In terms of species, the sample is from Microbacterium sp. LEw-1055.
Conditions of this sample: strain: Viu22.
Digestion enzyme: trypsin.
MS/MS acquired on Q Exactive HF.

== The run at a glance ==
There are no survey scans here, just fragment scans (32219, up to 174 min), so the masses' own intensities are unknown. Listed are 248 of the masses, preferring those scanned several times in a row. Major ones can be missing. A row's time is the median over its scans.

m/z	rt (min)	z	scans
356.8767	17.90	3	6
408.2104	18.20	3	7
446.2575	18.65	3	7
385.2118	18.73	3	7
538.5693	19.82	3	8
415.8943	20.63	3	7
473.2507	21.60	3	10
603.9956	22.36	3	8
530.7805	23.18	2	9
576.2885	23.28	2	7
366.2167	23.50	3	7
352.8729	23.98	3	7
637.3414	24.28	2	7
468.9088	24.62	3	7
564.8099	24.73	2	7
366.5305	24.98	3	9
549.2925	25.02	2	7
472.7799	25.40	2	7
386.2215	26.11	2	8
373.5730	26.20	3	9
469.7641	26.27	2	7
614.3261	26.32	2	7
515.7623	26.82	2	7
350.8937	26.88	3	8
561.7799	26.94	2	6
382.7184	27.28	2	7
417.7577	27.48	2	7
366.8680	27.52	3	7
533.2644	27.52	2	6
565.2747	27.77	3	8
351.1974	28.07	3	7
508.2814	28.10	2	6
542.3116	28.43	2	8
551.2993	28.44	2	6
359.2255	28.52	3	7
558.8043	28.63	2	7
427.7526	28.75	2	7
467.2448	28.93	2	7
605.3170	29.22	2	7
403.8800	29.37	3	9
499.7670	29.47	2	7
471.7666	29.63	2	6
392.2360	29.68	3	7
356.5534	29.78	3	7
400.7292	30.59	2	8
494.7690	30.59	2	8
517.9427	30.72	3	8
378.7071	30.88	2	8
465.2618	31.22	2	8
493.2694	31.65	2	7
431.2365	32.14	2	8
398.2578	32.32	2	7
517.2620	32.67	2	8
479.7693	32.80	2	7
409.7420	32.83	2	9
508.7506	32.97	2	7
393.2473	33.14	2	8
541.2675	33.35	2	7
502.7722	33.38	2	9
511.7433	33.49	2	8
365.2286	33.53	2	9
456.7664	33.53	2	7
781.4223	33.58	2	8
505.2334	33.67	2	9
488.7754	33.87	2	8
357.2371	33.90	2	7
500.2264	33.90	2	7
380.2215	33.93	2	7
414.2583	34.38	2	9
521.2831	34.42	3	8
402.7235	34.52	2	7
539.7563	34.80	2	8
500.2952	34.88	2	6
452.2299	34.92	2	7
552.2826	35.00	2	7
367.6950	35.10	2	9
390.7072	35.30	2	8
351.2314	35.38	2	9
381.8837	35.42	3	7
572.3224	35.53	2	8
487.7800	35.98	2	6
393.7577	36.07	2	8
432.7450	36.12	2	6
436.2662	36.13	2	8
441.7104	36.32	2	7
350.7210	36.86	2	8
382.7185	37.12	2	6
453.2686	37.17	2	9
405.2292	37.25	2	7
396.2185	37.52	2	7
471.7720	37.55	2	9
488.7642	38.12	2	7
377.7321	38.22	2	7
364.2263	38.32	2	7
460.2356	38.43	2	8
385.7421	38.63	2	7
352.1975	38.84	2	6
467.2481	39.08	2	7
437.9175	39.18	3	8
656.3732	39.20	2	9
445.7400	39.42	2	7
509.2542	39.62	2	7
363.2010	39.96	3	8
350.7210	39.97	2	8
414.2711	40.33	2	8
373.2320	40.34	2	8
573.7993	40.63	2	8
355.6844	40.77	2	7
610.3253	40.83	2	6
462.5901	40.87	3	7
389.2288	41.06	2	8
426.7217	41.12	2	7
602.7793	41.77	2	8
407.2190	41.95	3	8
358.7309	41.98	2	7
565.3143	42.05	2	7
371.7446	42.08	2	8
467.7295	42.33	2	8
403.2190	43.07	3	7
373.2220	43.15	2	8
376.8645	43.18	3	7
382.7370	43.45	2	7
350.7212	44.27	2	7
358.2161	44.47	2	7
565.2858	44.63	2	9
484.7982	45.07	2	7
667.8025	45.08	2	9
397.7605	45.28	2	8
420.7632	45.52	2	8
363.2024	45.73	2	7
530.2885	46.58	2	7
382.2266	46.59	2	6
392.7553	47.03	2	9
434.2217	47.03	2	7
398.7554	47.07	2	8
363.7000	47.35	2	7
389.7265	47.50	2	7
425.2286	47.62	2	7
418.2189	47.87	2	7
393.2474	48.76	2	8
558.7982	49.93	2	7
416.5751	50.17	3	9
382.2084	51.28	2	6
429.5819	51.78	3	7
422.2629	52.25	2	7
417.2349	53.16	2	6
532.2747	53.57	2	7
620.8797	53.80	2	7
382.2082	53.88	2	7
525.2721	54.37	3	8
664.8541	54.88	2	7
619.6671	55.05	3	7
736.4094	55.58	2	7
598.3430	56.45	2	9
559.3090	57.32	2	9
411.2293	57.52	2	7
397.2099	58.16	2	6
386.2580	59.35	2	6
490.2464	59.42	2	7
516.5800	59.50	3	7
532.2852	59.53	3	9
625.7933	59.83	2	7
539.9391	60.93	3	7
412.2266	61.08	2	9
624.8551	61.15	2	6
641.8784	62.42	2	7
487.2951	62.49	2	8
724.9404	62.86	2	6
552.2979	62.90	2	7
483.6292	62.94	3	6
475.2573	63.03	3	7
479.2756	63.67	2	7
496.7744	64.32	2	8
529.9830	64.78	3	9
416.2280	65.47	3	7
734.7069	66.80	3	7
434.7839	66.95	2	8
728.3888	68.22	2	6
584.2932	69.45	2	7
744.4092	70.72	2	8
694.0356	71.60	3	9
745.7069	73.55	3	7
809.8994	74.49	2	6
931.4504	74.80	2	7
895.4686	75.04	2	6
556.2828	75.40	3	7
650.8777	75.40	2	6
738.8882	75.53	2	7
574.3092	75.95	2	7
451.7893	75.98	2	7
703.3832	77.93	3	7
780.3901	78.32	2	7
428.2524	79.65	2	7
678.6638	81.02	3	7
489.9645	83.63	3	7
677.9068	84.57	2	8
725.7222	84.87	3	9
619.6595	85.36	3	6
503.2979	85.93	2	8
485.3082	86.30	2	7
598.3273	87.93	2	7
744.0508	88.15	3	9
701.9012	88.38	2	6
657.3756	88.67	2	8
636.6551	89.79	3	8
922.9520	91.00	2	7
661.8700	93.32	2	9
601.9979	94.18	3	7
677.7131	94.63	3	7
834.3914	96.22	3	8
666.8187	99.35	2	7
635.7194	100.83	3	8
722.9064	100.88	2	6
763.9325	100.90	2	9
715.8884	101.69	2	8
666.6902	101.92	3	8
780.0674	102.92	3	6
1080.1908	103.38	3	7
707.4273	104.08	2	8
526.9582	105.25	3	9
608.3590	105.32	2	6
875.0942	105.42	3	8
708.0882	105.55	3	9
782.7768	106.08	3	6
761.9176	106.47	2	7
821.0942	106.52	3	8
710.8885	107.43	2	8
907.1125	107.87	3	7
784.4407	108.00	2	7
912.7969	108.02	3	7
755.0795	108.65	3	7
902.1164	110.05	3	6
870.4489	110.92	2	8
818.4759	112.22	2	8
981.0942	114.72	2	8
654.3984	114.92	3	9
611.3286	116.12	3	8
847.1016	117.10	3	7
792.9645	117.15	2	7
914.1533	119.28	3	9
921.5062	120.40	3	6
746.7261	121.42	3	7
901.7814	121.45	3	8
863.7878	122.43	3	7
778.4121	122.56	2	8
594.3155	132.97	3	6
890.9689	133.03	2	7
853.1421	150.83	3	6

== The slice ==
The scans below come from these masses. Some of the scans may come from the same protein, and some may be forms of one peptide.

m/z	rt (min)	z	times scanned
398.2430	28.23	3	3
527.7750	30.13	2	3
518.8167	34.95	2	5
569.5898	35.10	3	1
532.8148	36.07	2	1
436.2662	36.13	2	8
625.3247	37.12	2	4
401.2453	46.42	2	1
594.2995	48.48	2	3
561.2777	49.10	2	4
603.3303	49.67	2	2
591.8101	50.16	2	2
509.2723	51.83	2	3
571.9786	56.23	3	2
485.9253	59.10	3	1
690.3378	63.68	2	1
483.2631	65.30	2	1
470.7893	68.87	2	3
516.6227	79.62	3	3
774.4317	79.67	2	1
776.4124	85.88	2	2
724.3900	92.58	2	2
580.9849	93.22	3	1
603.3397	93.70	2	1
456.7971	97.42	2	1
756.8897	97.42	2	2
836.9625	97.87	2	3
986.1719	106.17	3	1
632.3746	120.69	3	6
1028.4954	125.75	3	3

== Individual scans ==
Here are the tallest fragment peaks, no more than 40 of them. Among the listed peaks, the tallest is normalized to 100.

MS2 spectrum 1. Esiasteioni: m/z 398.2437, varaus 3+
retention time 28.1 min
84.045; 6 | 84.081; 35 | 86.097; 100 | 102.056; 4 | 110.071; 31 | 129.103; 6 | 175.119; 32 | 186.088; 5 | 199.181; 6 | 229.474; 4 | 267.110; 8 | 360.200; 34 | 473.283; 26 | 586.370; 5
ID: KVHELLIGQR
Reliability: 0.90
Also possible: -
Source protein: Multifunctional oxoglutarate decarboxylase/oxoglutarate dehydrogenase thiamine pyrophosphate-binding subunit/dihydrolipoyllysine-residue succinyltransferase subunit (F6W70_06085, A0AAD3ZZE2, Microbacterium maritypicum)
Fragment ions:
Imm-E-H2O: 84.045
Imm-K-NH3: 84.081
Imm-L/I: 86.097
Imm-E: 102.056
Imm-H: 110.071
y1: 175.119
internal GQ: 186.088
internal HE: 267.110
y3: 360.200
y4: 473.283
y5: 586.370

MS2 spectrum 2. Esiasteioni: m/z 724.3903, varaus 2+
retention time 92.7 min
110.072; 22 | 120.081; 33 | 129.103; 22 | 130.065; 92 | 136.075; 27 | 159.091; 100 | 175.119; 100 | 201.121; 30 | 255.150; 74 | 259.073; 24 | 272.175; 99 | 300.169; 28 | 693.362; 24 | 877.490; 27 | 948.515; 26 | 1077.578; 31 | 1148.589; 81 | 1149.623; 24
ID: WLAEAALAYGVAGR
Reliability: 0.90
Also possible: -
Fragment ions:
Imm-Y: 136.075
Imm-W: 159.091
y1: 175.119
a2: 272.175
b2: 300.169
y7: 693.362
y9: 877.490
y10: 948.515
y11: 1077.578
y12: 1148.589

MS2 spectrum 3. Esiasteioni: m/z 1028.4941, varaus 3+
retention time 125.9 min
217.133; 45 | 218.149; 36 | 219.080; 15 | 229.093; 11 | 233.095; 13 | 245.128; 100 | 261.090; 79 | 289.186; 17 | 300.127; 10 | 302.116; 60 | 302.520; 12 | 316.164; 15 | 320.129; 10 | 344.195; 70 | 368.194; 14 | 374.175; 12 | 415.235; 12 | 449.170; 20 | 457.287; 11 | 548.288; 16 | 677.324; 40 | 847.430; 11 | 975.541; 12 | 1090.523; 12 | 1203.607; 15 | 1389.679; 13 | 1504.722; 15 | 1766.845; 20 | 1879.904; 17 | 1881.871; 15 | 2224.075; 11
ID: TSMELGGNAPFVIFDDADLDKAVEGAMAAK
Reliability: 0.90
Also possible: -
Fragment ions:
y2: 218.149
internal GGN: 229.093
y3: 289.186
internal GGNA: 300.127
b3-H2O: 302.116
internal APF: 316.164
b3: 320.129
internal PFV: 344.195
internal MEL: 374.175
internal APFV: 415.235
b4: 449.170
y6: 548.288
y7: 677.324
y9: 847.430
y10: 975.541
y14: 1389.679
y15: 1504.722
y17: 1766.845
y18: 1879.904

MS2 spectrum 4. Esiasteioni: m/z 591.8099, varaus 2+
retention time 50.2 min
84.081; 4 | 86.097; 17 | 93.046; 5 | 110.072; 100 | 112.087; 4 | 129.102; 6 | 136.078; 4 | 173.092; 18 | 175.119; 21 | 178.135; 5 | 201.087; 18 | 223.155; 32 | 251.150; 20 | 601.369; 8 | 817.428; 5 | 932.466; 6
ID: HIDTDAILER
Reliability: 0.30
Also possible: HLDTDAILER, probability 0.30; HLDTDALLER, probability 0.30
These differ only by I and L, which have the same mass.
Source protein: Bifunctional protein FolD (folD, A0A147F7G7, Microbacterium testaceum)
Fragment ions for the first candidate:
Imm-L/I: 86.097
Imm-H: 110.072
Imm-R-NH3: 112.087
y1: 175.119
a2: 223.155
b2: 251.150
y5: 601.369
y8: 932.466

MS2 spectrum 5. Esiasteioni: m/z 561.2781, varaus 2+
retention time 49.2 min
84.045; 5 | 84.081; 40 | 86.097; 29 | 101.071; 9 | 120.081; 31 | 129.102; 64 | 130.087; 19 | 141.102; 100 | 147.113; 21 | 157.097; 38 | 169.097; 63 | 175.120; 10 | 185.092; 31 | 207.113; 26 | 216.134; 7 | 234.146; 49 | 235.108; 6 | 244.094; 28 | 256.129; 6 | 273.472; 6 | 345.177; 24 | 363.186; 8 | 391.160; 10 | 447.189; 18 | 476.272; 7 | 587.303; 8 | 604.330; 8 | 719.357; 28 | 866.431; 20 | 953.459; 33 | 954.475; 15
ID: APSFDQLESK
Reliability: 0.99
Also possible: -
Source protein: ATP synthase subunit beta (atpD, A0A4Y3QHD2, Microbacterium testaceum)
Fragment ions:
Imm-E-H2O: 84.045
Imm-K-NH3: 84.081
Imm-L/I: 86.097
Imm-Q: 101.071
Imm-F: 120.081
y1-H2O: 129.102
y1-NH3: 130.087
a2: 141.102
y1: 147.113
internal PS-CO: 157.097
b2: 169.097
internal PS: 185.092
internal SF-CO: 207.113
y2-H2O: 216.134
y2: 234.146
internal SF: 235.108
internal DQ: 244.094
b3: 256.129
y3-H2O: 345.177
y3: 363.186
internal FDQ: 391.160
internal PSFD: 447.189
y4: 476.272
y5-NH3: 587.303
y5: 604.330
y6: 719.357
y7: 866.431
y8: 953.459

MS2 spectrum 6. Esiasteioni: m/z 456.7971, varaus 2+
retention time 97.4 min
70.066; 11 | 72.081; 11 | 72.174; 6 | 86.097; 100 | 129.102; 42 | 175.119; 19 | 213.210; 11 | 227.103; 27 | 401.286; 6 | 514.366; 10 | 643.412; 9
ID: GVIELLLR
Reliability: 0.99
Also possible: -
Source protein: Bifunctional protein FolD (folD, A0A147F7G7, Microbacterium testaceum)
Fragment ions:
Imm-V: 72.081
Imm-L/I: 86.097
a2: 129.102
y1: 175.119
y3: 401.286
y4: 514.366
y5: 643.412

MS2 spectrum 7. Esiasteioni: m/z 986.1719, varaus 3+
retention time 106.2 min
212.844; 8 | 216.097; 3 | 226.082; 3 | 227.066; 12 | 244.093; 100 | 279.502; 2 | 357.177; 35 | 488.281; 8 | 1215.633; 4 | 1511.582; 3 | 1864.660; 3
ID: DQLISDAQTQAASILADAEAKGRDEIAR
Reliability: 0.60
Also possible: -
Fragment ions:
a2: 216.097
b2-H2O: 226.082
b2-NH3: 227.066
b2: 244.093
b3: 357.177
y4: 488.281
y11: 1215.633

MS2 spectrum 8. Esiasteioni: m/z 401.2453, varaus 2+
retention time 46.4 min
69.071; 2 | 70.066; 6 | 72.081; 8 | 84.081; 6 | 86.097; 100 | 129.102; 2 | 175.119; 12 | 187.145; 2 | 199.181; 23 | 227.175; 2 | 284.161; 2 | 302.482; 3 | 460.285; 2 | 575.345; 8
ID: ILDIATR
Reliability: 0.45
Also possible: LLDIATR, probability 0.45
These differ only by I and L, which have the same mass.
Source protein: Inositol-1-monophosphatase (NS220_04515, A0A147EZE6, Microbacterium testaceum)
Fragment ions for the first candidate:
Imm-L/I: 86.097
y1: 175.119
a2: 199.181
b2: 227.175
y4: 460.285

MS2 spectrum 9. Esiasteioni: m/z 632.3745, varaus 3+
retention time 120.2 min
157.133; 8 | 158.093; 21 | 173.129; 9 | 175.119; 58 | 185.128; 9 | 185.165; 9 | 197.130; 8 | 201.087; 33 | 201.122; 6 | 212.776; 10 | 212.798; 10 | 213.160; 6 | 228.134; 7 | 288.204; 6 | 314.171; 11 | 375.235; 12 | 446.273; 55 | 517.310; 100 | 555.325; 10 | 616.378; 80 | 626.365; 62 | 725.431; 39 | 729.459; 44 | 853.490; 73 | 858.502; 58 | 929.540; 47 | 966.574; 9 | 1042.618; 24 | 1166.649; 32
ID: KGAALNAVQIAEIVAASLR
Reliability: 0.99
Also possible: -
Fragment ions:
internal AL-CO: 157.133
y1-NH3: 158.093
internal SL-CO: 173.129
y1: 175.119
internal AL: 185.128
internal IV-CO: 185.165
internal AE: 201.087
internal SL: 201.122
internal IV: 213.160
internal LN: 228.134
y2: 288.204
internal IAE: 314.171
y3: 375.235
y4: 446.273
y5: 517.310
b6: 555.325
y6: 616.378
b7: 626.365
b8: 725.431
y7: 729.459
b9: 853.490
y8: 858.502
y9: 929.540
b10: 966.574
y10: 1042.618
b12: 1166.649

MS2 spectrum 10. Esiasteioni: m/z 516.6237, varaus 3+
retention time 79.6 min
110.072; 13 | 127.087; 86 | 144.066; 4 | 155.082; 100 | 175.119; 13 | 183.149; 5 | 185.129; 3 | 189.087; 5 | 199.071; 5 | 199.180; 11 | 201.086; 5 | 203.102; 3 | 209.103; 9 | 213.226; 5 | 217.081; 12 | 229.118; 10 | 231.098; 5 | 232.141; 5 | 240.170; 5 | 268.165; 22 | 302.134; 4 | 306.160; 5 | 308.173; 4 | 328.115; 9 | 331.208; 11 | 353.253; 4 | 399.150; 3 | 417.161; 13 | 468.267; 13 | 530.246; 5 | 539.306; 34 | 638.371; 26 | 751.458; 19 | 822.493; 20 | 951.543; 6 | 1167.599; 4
ID: GPLIDTEALVAHVGR
Reliability: 0.99
Also possible: -
Fragment ions:
Imm-H: 110.072
a2: 127.087
b2: 155.082
y1: 175.119
internal AL: 185.129
internal DT-CO: 189.087
internal DT-H2O: 199.071
internal EA: 201.086
internal TE-CO: 203.102
internal AH: 209.103
internal DT: 217.081
internal ID: 229.118
internal TE: 231.098
y2: 232.141
a3: 240.170
b3: 268.165
internal TEA: 302.134
internal VAH: 308.173
y3: 331.208
internal DTEA: 417.161
y4: 468.267
y5: 539.306
y6: 638.371
y7: 751.458
y8: 822.493
y9: 951.543
y11: 1167.599

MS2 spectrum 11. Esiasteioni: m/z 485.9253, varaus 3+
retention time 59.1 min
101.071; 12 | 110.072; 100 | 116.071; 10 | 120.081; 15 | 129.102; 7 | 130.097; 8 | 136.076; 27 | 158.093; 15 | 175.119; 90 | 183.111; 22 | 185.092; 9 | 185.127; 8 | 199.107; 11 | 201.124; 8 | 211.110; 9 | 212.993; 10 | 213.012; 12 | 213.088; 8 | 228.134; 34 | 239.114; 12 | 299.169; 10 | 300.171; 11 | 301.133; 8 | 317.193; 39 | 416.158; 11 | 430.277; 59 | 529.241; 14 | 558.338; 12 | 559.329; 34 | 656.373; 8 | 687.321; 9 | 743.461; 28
ID: IDYHLASPELAAR
Reliability: 0.99
Also possible: -
Fragment ions:
Imm-H: 110.072
Imm-Y: 136.076
y1-NH3: 158.093
y1: 175.119
internal SP: 185.092
internal LA: 185.127
a2: 201.124
b2-H2O: 211.110
y3: 317.193
internal DYH: 416.158
y4: 430.277
b4: 529.241
y6: 656.373

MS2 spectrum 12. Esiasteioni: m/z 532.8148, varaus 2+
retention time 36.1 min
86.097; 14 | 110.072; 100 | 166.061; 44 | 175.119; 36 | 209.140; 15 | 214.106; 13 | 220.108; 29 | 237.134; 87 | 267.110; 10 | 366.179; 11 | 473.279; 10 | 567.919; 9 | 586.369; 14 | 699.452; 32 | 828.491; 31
Against scan 1, this peptide measures about 128.09 Da lighter. Shared peaks include scan 1's y1, y4 and y5.
ID: VHELLIGQR
Reliability: 0.99
Also possible: -
Source protein: Multifunctional oxoglutarate decarboxylase/oxoglutarate dehydrogenase thiamine pyrophosphate-binding subunit/dihydrolipoyllysine-residue succinyltransferase subunit (F6W70_06085, A0AAD3ZZE2, Microbacterium maritypicum)
Fragment ions:
Imm-L/I: 86.097
Imm-H: 110.072
y1: 175.119
a2: 209.140
b2: 237.134
internal HE: 267.110
b3: 366.179
y4: 473.279
y5: 586.369
y6: 699.452
y7: 828.491

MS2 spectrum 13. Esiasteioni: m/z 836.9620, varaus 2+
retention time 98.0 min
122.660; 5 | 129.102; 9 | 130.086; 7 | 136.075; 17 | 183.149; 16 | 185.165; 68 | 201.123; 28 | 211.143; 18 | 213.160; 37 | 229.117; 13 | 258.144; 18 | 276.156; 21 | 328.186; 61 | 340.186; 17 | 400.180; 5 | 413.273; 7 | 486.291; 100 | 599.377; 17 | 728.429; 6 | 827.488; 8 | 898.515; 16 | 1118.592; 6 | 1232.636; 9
ID: IVDINGYAVELPIEK
Reliability: 0.99
Also possible: -
Fragment ions:
y1-H2O: 129.102
y1-NH3: 130.086
Imm-Y: 136.075
internal LP-CO: 183.149
a2: 185.165
internal DI-CO: 201.123
internal LP: 211.143
b2: 213.160
internal DI: 229.117
y2-H2O: 258.144
y2: 276.156
b3: 328.186
internal ELP: 340.186
internal DING: 400.180
y4: 486.291
y5: 599.377
y6: 728.429
y7: 827.488
y8: 898.515
y10: 1118.592
y11: 1232.636

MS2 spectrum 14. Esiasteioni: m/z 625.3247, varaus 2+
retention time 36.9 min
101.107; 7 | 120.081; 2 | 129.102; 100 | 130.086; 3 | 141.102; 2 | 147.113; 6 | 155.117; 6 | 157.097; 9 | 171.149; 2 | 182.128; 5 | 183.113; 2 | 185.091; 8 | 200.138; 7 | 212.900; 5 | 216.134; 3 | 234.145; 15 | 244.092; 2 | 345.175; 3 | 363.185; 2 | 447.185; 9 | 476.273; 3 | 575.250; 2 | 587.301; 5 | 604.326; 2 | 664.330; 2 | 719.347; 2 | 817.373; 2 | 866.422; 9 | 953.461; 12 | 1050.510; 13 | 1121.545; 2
Relative to scan 5, this peptide measures about 128.09 Da heavier. Shared peaks include scan 5's y1, y2, y3, y4, y5, y6, y7 and y8.
ID: KAPSFDQLESK
Reliability: 0.99
Also possible: -
Source protein: ATP synthase subunit beta (atpD, A0A4Y3QHD2, Microbacterium testaceum)
Fragment ions:
a1: 101.107
Imm-F: 120.081
y1-H2O: 129.102
y1-NH3: 130.086
y1: 147.113
internal PS-CO: 157.097
b2-H2O: 182.128
b2-NH3: 183.113
internal PS: 185.091
b2: 200.138
y2-H2O: 216.134
y2: 234.145
internal DQ: 244.092
y3-H2O: 345.175
y3: 363.185
internal PSFD: 447.185
y4: 476.273
y5-NH3: 587.301
y5: 604.326
y6: 719.347
y7: 866.422
y8: 953.461
y9: 1050.510
y10: 1121.545

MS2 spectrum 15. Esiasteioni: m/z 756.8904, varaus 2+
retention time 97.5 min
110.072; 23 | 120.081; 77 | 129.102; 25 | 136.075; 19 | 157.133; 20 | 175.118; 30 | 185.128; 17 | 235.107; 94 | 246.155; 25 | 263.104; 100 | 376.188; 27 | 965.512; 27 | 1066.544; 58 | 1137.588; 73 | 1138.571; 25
ID: DFIATSYQVLEAR
Reliability: 0.99
Also possible: -
Fragment ions:
Imm-F: 120.081
Imm-Y: 136.075
internal IA-CO: 157.133
y1: 175.118
internal IA: 185.128
a2: 235.107
y2: 246.155
b2: 263.104
b3: 376.188
y8: 965.512
y9: 1066.544
y10: 1137.588
b10: 1138.571

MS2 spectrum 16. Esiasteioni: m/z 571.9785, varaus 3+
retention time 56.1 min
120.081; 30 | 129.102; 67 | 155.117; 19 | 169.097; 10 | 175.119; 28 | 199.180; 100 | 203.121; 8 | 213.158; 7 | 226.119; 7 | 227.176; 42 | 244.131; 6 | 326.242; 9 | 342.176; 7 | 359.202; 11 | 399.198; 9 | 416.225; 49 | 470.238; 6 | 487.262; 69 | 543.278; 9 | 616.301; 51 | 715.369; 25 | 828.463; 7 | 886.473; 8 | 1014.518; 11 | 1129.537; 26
ID: IIVMKDGEIVEAGPSR
Reliability: 0.99
Also possible: -
Fragment ions:
y1: 175.119
a2: 199.180
internal IV: 213.158
internal AGP: 226.119
b2: 227.176
y5++: 244.131
b3: 326.242
y3-NH3: 342.176
y3: 359.202
y4-NH3: 399.198
y4: 416.225
y5-NH3: 470.238
y5: 487.262
y6: 616.301
y7: 715.369
y8: 828.463
b8: 886.473
y10: 1014.518
y11: 1129.537

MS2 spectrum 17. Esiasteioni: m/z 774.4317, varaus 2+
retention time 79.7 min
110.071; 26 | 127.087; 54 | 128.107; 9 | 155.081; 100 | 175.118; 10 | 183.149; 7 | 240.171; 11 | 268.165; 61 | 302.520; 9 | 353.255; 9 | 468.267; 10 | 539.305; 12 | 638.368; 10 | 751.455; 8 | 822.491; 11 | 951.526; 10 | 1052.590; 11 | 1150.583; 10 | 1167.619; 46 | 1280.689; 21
Same neutral mass as scan 10, in a different charge state and at about the same time. The peaks in common include that scan's y1, y4, y5, y6, y7, y8, y9 and y11.
ID: GPLIDTEALVAHVGR
Reliability: 0.99
Also possible: -
Fragment ions:
Imm-H: 110.071
a2: 127.087
b2: 155.081
y1: 175.118
a3: 240.171
b3: 268.165
y4: 468.267
y5: 539.305
y6: 638.368
y7: 751.455
y8: 822.491
y9: 951.526
y10: 1052.590
y11-NH3: 1150.583
y11: 1167.619
y12: 1280.689

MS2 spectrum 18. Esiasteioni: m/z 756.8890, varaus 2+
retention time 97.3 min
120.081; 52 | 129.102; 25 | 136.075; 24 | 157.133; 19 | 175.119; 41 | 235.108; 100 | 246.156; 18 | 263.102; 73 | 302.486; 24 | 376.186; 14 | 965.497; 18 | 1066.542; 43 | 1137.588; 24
Same precursor as scan 15 and at about the same time. Shared peaks include scan 15's b2, b3, y1, y2, y8, y9 and y10.
ID: DFIATSYQVLEAR
Reliability: 0.99
Also possible: -
Fragment ions:
Imm-F: 120.081
Imm-Y: 136.075
y1: 175.119
a2: 235.108
y2: 246.156
b2: 263.102
b3: 376.186
y8: 965.497
y9: 1066.542
y10: 1137.588

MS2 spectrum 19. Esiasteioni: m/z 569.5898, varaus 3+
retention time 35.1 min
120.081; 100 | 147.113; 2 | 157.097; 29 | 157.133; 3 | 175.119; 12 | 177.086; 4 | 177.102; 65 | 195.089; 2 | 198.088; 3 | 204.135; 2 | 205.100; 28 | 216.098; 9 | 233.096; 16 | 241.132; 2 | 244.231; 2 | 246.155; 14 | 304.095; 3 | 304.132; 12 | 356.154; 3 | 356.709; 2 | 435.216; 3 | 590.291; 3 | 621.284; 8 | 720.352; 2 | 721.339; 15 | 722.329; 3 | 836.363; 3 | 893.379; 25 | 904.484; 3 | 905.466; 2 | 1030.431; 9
ID: GFNTASVHGDMSQEAR
Reliability: 0.99
Also possible: -
Fragment ions:
Imm-F: 120.081
y1: 175.119
a2: 177.102
internal HG: 195.089
internal NT-H2O: 198.088
b2: 205.100
internal NT: 216.098
y2: 246.155
internal GDM: 304.095
y5: 590.291
y6: 721.339
y7: 836.363
y8: 893.379
y9: 1030.431

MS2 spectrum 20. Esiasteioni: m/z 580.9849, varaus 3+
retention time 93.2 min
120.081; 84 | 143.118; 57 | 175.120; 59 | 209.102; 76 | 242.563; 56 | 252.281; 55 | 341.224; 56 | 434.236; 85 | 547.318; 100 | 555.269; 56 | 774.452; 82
ID: AHAAGFLEGINLLASTR
Reliability: 0.90
Also possible: -
Fragment ions:
Imm-F: 120.081
y1: 175.120
b2: 209.102
y4: 434.236
y5: 547.318
b6: 555.269
y7: 774.452

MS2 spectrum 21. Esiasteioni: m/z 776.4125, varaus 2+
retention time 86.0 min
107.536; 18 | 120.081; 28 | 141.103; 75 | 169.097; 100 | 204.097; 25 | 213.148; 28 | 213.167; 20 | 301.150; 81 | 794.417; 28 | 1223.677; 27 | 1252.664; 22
ID: YRFVIDTATLAPAN
Reliability: 0.60
Also possible: -
Fragment ions:
Imm-F: 120.081
y2: 204.097
y3: 301.150
b6: 794.417

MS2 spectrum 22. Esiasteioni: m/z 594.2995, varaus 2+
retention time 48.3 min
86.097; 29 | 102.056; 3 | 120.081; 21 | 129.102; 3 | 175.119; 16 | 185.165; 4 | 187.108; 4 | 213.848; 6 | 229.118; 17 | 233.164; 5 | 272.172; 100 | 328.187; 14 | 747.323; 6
ID: LDVLASDSDPR
Reliability: 0.99
Also possible: -
Source protein: MinD/ParA family protein (DC432_02575, A0A2T7WYK9, Microbacterium testaceum)
Fragment ions:
Imm-L/I: 86.097
y1: 175.119
b2: 229.118
y2: 272.172
b3: 328.187
y7: 747.323

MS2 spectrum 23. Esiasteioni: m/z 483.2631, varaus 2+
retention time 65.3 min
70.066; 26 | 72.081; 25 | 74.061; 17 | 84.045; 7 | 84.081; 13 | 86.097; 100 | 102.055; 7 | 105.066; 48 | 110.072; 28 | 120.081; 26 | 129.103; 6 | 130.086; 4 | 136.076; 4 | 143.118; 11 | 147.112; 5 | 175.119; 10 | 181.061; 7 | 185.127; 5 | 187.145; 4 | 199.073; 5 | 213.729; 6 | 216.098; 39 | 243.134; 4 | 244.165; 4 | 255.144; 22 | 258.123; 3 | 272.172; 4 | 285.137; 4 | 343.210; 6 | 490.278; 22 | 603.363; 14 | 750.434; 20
ID: SQFIFAPR
Reliability: 0.99
Also possible: -
Fragment ions:
Imm-P: 70.066
Imm-Q-NH3: 84.045
Imm-L/I: 86.097
Imm-F: 120.081
y1: 175.119
b2-NH3: 199.073
b2: 216.098
y2-NH3: 255.144
y2: 272.172
y3: 343.210
y4: 490.278
y5: 603.363
y6: 750.434

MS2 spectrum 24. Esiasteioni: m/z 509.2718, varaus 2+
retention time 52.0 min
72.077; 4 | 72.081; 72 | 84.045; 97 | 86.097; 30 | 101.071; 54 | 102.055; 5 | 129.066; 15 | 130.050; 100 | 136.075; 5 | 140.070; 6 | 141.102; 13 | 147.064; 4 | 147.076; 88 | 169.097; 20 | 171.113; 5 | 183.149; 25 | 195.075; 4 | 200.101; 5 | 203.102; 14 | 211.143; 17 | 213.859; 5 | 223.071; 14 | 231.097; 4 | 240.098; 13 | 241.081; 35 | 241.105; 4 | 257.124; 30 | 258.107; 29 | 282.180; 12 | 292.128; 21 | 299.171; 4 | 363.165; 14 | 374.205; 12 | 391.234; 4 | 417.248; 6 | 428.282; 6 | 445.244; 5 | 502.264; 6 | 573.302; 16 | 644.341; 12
ID: APIYQAVQQ
Reliability: 0.99
Also possible: -
Fragment ions:
Imm-V: 72.081
Imm-Q-NH3: 84.045
Imm-L/I: 86.097
Imm-Q: 101.071
y1-H2O: 129.066
y1-NH3: 130.050
Imm-Y: 136.075
a2: 141.102
y1: 147.076
b2: 169.097
internal AV: 171.113
internal PI-CO: 183.149
internal QA: 200.101
internal PI: 211.143
y2-H2O: 257.124
y2-NH3: 258.107
b3: 282.180
internal YQ: 292.128
internal QAV: 299.171
internal YQA: 363.165
y3: 374.205
a4: 417.248
b4: 445.244
internal PIYQ: 502.264
b5: 573.302
b6: 644.341

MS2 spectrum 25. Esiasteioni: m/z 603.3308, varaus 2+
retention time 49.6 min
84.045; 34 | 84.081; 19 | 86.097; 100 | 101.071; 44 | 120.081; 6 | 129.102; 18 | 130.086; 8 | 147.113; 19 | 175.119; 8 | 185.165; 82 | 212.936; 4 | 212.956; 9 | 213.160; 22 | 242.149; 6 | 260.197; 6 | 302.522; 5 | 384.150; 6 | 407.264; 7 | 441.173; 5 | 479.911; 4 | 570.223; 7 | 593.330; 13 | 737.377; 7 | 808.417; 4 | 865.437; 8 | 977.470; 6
ID: VIQGAGSGEFLK
Reliability: 0.99
Also possible: -
Source protein: Multifunctional oxoglutarate decarboxylase/oxoglutarate dehydrogenase thiamine pyrophosphate-binding subunit/dihydrolipoyllysine-residue succinyltransferase subunit (F6W70_06085, A0AAD3ZZE2, Microbacterium maritypicum)
Fragment ions:
Imm-E-H2O: 84.045
Imm-K-NH3: 84.081
Imm-L/I: 86.097
Imm-Q: 101.071
Imm-F: 120.081
y1-H2O: 129.102
y1-NH3: 130.086
y1: 147.113
a2: 185.165
b2: 213.160
internal IQ: 242.149
y2: 260.197
y3: 407.264
y5: 593.330
y7: 737.377
y8: 808.417
y9: 865.437

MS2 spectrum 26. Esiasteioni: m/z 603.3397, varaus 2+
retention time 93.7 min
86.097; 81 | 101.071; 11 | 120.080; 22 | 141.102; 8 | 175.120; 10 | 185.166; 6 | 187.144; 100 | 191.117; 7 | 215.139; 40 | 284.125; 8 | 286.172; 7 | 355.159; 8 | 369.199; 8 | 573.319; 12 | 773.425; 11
ID: TLAFSIPMVAR
Reliability: 0.99
Also possible: -
Fragment ions:
Imm-L/I: 86.097
Imm-F: 120.080
y1: 175.120
a2: 187.144
b2: 215.139
b3: 286.172
y5: 573.319
y7: 773.425

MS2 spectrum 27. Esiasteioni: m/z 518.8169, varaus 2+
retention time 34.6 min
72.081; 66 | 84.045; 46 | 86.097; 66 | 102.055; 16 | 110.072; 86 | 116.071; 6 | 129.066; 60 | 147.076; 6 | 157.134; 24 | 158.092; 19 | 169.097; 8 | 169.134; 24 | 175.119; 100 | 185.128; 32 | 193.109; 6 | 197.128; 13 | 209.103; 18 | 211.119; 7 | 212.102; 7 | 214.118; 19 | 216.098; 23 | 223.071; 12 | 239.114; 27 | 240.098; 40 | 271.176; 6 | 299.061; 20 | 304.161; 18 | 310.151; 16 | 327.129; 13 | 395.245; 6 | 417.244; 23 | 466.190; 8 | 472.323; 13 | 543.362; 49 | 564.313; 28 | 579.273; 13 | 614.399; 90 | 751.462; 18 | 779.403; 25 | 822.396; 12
ID: LATHAAALLR
Reliability: 0.99
Also possible: -
Fragment ions:
Imm-L/I: 86.097
Imm-H: 110.072
a2: 157.134
y1-NH3: 158.092
y1: 175.119
b2: 185.128
internal HA: 209.103
internal TH-CO: 211.119
internal AAA: 214.118
internal TH: 239.114
y2-NH3: 271.176
internal ATH: 310.151
y4: 472.323
y5: 543.362
y6: 614.399
y7: 751.462

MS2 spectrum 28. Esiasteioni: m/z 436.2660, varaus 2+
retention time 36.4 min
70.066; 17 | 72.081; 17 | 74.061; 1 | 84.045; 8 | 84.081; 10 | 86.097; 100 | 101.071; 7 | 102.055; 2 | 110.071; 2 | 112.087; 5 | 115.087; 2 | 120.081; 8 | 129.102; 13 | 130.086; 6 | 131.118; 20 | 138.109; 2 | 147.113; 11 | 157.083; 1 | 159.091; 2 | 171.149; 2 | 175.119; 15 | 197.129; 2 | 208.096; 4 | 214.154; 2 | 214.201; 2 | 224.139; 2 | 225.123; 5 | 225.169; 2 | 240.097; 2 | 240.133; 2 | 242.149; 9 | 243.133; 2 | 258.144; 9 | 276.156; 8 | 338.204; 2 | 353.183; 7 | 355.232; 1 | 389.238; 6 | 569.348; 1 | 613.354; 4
ID: IQQLLEK
Reliability: 0.50
Also possible: LQQLLEK, probability 0.50
These differ only by I and L, which have the same mass.
Source protein: Multifunctional oxoglutarate decarboxylase/oxoglutarate dehydrogenase thiamine pyrophosphate-binding subunit/dihydrolipoyllysine-residue succinyltransferase subunit (F6W70_06085, A0AAD3ZZE2, Microbacterium maritypicum)
Fragment ions for the first candidate:
Imm-E-H2O: 84.045
Imm-K-NH3: 84.081
Imm-L/I: 86.097
Imm-Q: 101.071
Imm-E: 102.055
y1-H2O: 129.102
y1-NH3: 130.086
y1: 147.113
a2: 214.154
b2-H2O: 224.139
b2-NH3: 225.123
b2: 242.149
internal LE: 243.133
y2-H2O: 258.144
y2: 276.156
b3-NH3: 353.183
internal QLL: 355.232
y3: 389.238
y5-NH3: 613.354

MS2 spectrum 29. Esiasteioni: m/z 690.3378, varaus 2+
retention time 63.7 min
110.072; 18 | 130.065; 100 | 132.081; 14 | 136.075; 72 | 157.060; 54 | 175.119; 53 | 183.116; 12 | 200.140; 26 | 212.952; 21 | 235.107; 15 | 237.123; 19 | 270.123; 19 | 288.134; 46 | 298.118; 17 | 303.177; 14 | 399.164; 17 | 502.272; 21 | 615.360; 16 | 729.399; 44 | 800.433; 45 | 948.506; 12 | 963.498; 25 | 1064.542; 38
ID: EWTYANIAQQR
Reliability: 0.99
Also possible: -
Fragment ions:
Imm-Y: 136.075
y1: 175.119
internal YA: 235.107
a2: 288.134
b2-H2O: 298.118
y2: 303.177
b3-H2O: 399.164
y4: 502.272
y5: 615.360
y6: 729.399
y7: 800.433
y8: 963.498
y9: 1064.542

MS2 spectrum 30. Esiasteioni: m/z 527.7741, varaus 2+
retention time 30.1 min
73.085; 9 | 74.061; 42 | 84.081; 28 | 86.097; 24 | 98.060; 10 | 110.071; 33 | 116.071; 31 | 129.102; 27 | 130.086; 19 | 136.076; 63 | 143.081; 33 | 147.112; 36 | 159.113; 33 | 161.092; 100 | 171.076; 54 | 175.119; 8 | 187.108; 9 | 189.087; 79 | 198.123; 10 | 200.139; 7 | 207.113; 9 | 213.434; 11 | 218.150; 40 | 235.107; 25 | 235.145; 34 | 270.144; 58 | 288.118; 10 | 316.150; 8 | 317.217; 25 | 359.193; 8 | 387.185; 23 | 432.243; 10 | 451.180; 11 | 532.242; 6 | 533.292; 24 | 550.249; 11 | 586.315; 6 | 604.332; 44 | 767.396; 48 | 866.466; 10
ID: TSVYATDVAK
Reliability: 0.99
Also possible: -
Source protein: a variant or close relative of Multifunctional oxoglutarate decarboxylase/oxoglutarate dehydrogenase thiamine pyrophosphate-binding subunit/dihydrolipoyllysine-residue succinyltransferase subunit (F6W70_06085, A0AAD3ZZE2, Microbacterium maritypicum)
Fragment ions:
a1: 74.061
Imm-K-NH3: 84.081
y1-H2O: 129.102
y1-NH3: 130.086
Imm-Y: 136.076
y1: 147.112
internal SV-CO: 159.113
a2: 161.092
b2-H2O: 171.076
internal SV: 187.108
b2: 189.087
y2-H2O: 200.139
internal YA-CO: 207.113
y2: 218.150
internal YA: 235.107
b3-H2O: 270.144
internal ATD: 288.118
internal TDV: 316.150
y3: 317.217
internal ATDV: 387.185
y4: 432.243
internal YATD: 451.180
y5: 533.292
y6-H2O: 586.315
y6: 604.332
y7: 767.396
y8: 866.466

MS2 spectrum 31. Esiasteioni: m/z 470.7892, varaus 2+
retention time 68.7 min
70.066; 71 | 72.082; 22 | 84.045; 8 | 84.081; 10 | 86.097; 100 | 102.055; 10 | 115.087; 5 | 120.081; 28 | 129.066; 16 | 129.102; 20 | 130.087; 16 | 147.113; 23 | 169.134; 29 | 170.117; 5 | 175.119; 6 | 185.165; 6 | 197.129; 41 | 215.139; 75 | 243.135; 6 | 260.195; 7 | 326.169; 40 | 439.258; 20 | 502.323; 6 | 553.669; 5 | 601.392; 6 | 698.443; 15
ID: EIPVEILK
Reliability: 0.99
Also possible: -
Fragment ions:
Imm-P: 70.066
Imm-V: 72.082
Imm-E-H2O: 84.045
Imm-K-NH3: 84.081
Imm-L/I: 86.097
a1: 102.055
y1-H2O: 129.102
y1-NH3: 130.087
y1: 147.113
internal PV-CO: 169.134
internal PV: 197.129
a2: 215.139
b2: 243.135
y2: 260.195
internal PVE: 326.169
b4: 439.258
y4: 502.323
y5: 601.392
y6: 698.443

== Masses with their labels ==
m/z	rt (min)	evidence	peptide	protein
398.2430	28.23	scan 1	KVHELLIGQR	Multifunctional oxoglutarate decarboxylase/oxoglutarate dehydrogenase thiamine pyrophosphate-binding subunit/dihydrolipoyllysine-residue succinyltransferase subunit (A0AAD3ZZE2)
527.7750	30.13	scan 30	TSVYATDVAK	a variant or close relative of Multifunctional oxoglutarate decarboxylase/oxoglutarate dehydrogenase thiamine pyrophosphate-binding subunit/dihydrolipoyllysine-residue succinyltransferase subunit (A0AAD3ZZE2)
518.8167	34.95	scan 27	LATHAAALLR	-
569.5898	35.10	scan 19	GFNTASVHGDMSQEAR	-
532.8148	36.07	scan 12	VHELLIGQR	Multifunctional oxoglutarate decarboxylase/oxoglutarate dehydrogenase thiamine pyrophosphate-binding subunit/dihydrolipoyllysine-residue succinyltransferase subunit (A0AAD3ZZE2)
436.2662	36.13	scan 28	IQQLLEK (I or L uncertain)	Multifunctional oxoglutarate decarboxylase/oxoglutarate dehydrogenase thiamine pyrophosphate-binding subunit/dihydrolipoyllysine-residue succinyltransferase subunit (A0AAD3ZZE2)
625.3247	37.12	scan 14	KAPSFDQLESK	atpD
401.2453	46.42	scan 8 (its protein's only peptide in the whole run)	ILDIATR (I or L uncertain)	Inositol-1-monophosphatase (A0A147EZE6) (rests on one peptide)
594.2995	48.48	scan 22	LDVLASDSDPR	MinD/ParA family protein (A0A2T7WYK9)
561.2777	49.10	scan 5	APSFDQLESK	atpD
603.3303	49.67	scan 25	VIQGAGSGEFLK	Multifunctional oxoglutarate decarboxylase/oxoglutarate dehydrogenase thiamine pyrophosphate-binding subunit/dihydrolipoyllysine-residue succinyltransferase subunit (A0AAD3ZZE2)
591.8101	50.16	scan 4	HIDTDAILER (I or L uncertain)	folD
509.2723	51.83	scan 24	APIYQAVQQ	-
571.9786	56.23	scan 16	IIVMKDGEIVEAGPSR	-
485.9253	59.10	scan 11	IDYHLASPELAAR	-
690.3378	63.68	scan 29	EWTYANIAQQR	-
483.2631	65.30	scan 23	SQFIFAPR	-
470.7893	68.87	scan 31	EIPVEILK	-
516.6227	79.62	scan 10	GPLIDTEALVAHVGR	-
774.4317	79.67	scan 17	GPLIDTEALVAHVGR	-
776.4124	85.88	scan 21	YRFVIDTATLAPAN (uncertain)	-
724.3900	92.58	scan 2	WLAEAALAYGVAGR	-
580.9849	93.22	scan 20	AHAAGFLEGINLLASTR	-
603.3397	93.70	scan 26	TLAFSIPMVAR	-
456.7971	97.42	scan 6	GVIELLLR	folD
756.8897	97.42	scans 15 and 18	DFIATSYQVLEAR	-
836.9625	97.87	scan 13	IVDINGYAVELPIEK	-
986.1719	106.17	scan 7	DQLISDAQTQAASILADAEAKGRDEIAR (uncertain)	-
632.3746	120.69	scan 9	KGAALNAVQIAEIVAASLR	-
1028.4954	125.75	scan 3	TSMELGGNAPFVIFDDADLDKAVEGAMAAK	-

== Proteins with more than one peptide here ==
- Scans 1, 12, 25, 28 and 30: 5 peptides of Multifunctional oxoglutarate decarboxylase/oxoglutarate dehydrogenase thiamine pyrophosphate-binding subunit/dihydrolipoyllysine-residue succinyltransferase subunit (F6W70_06085, A0AAD3ZZE2, Microbacterium maritypicum) or of its close relatives.
- Scans 4 and 6: 2 peptides of Bifunctional protein FolD (folD, A0A147F7G7, Microbacterium testaceum). These scans cover residues 103-112 and 148-155 of its 294 residues.
- Scans 5 and 14: 2 peptides of ATP synthase subunit beta (atpD, A0A4Y3QHD2, Microbacterium testaceum). These scans cover residues 129-139 of its 482 residues.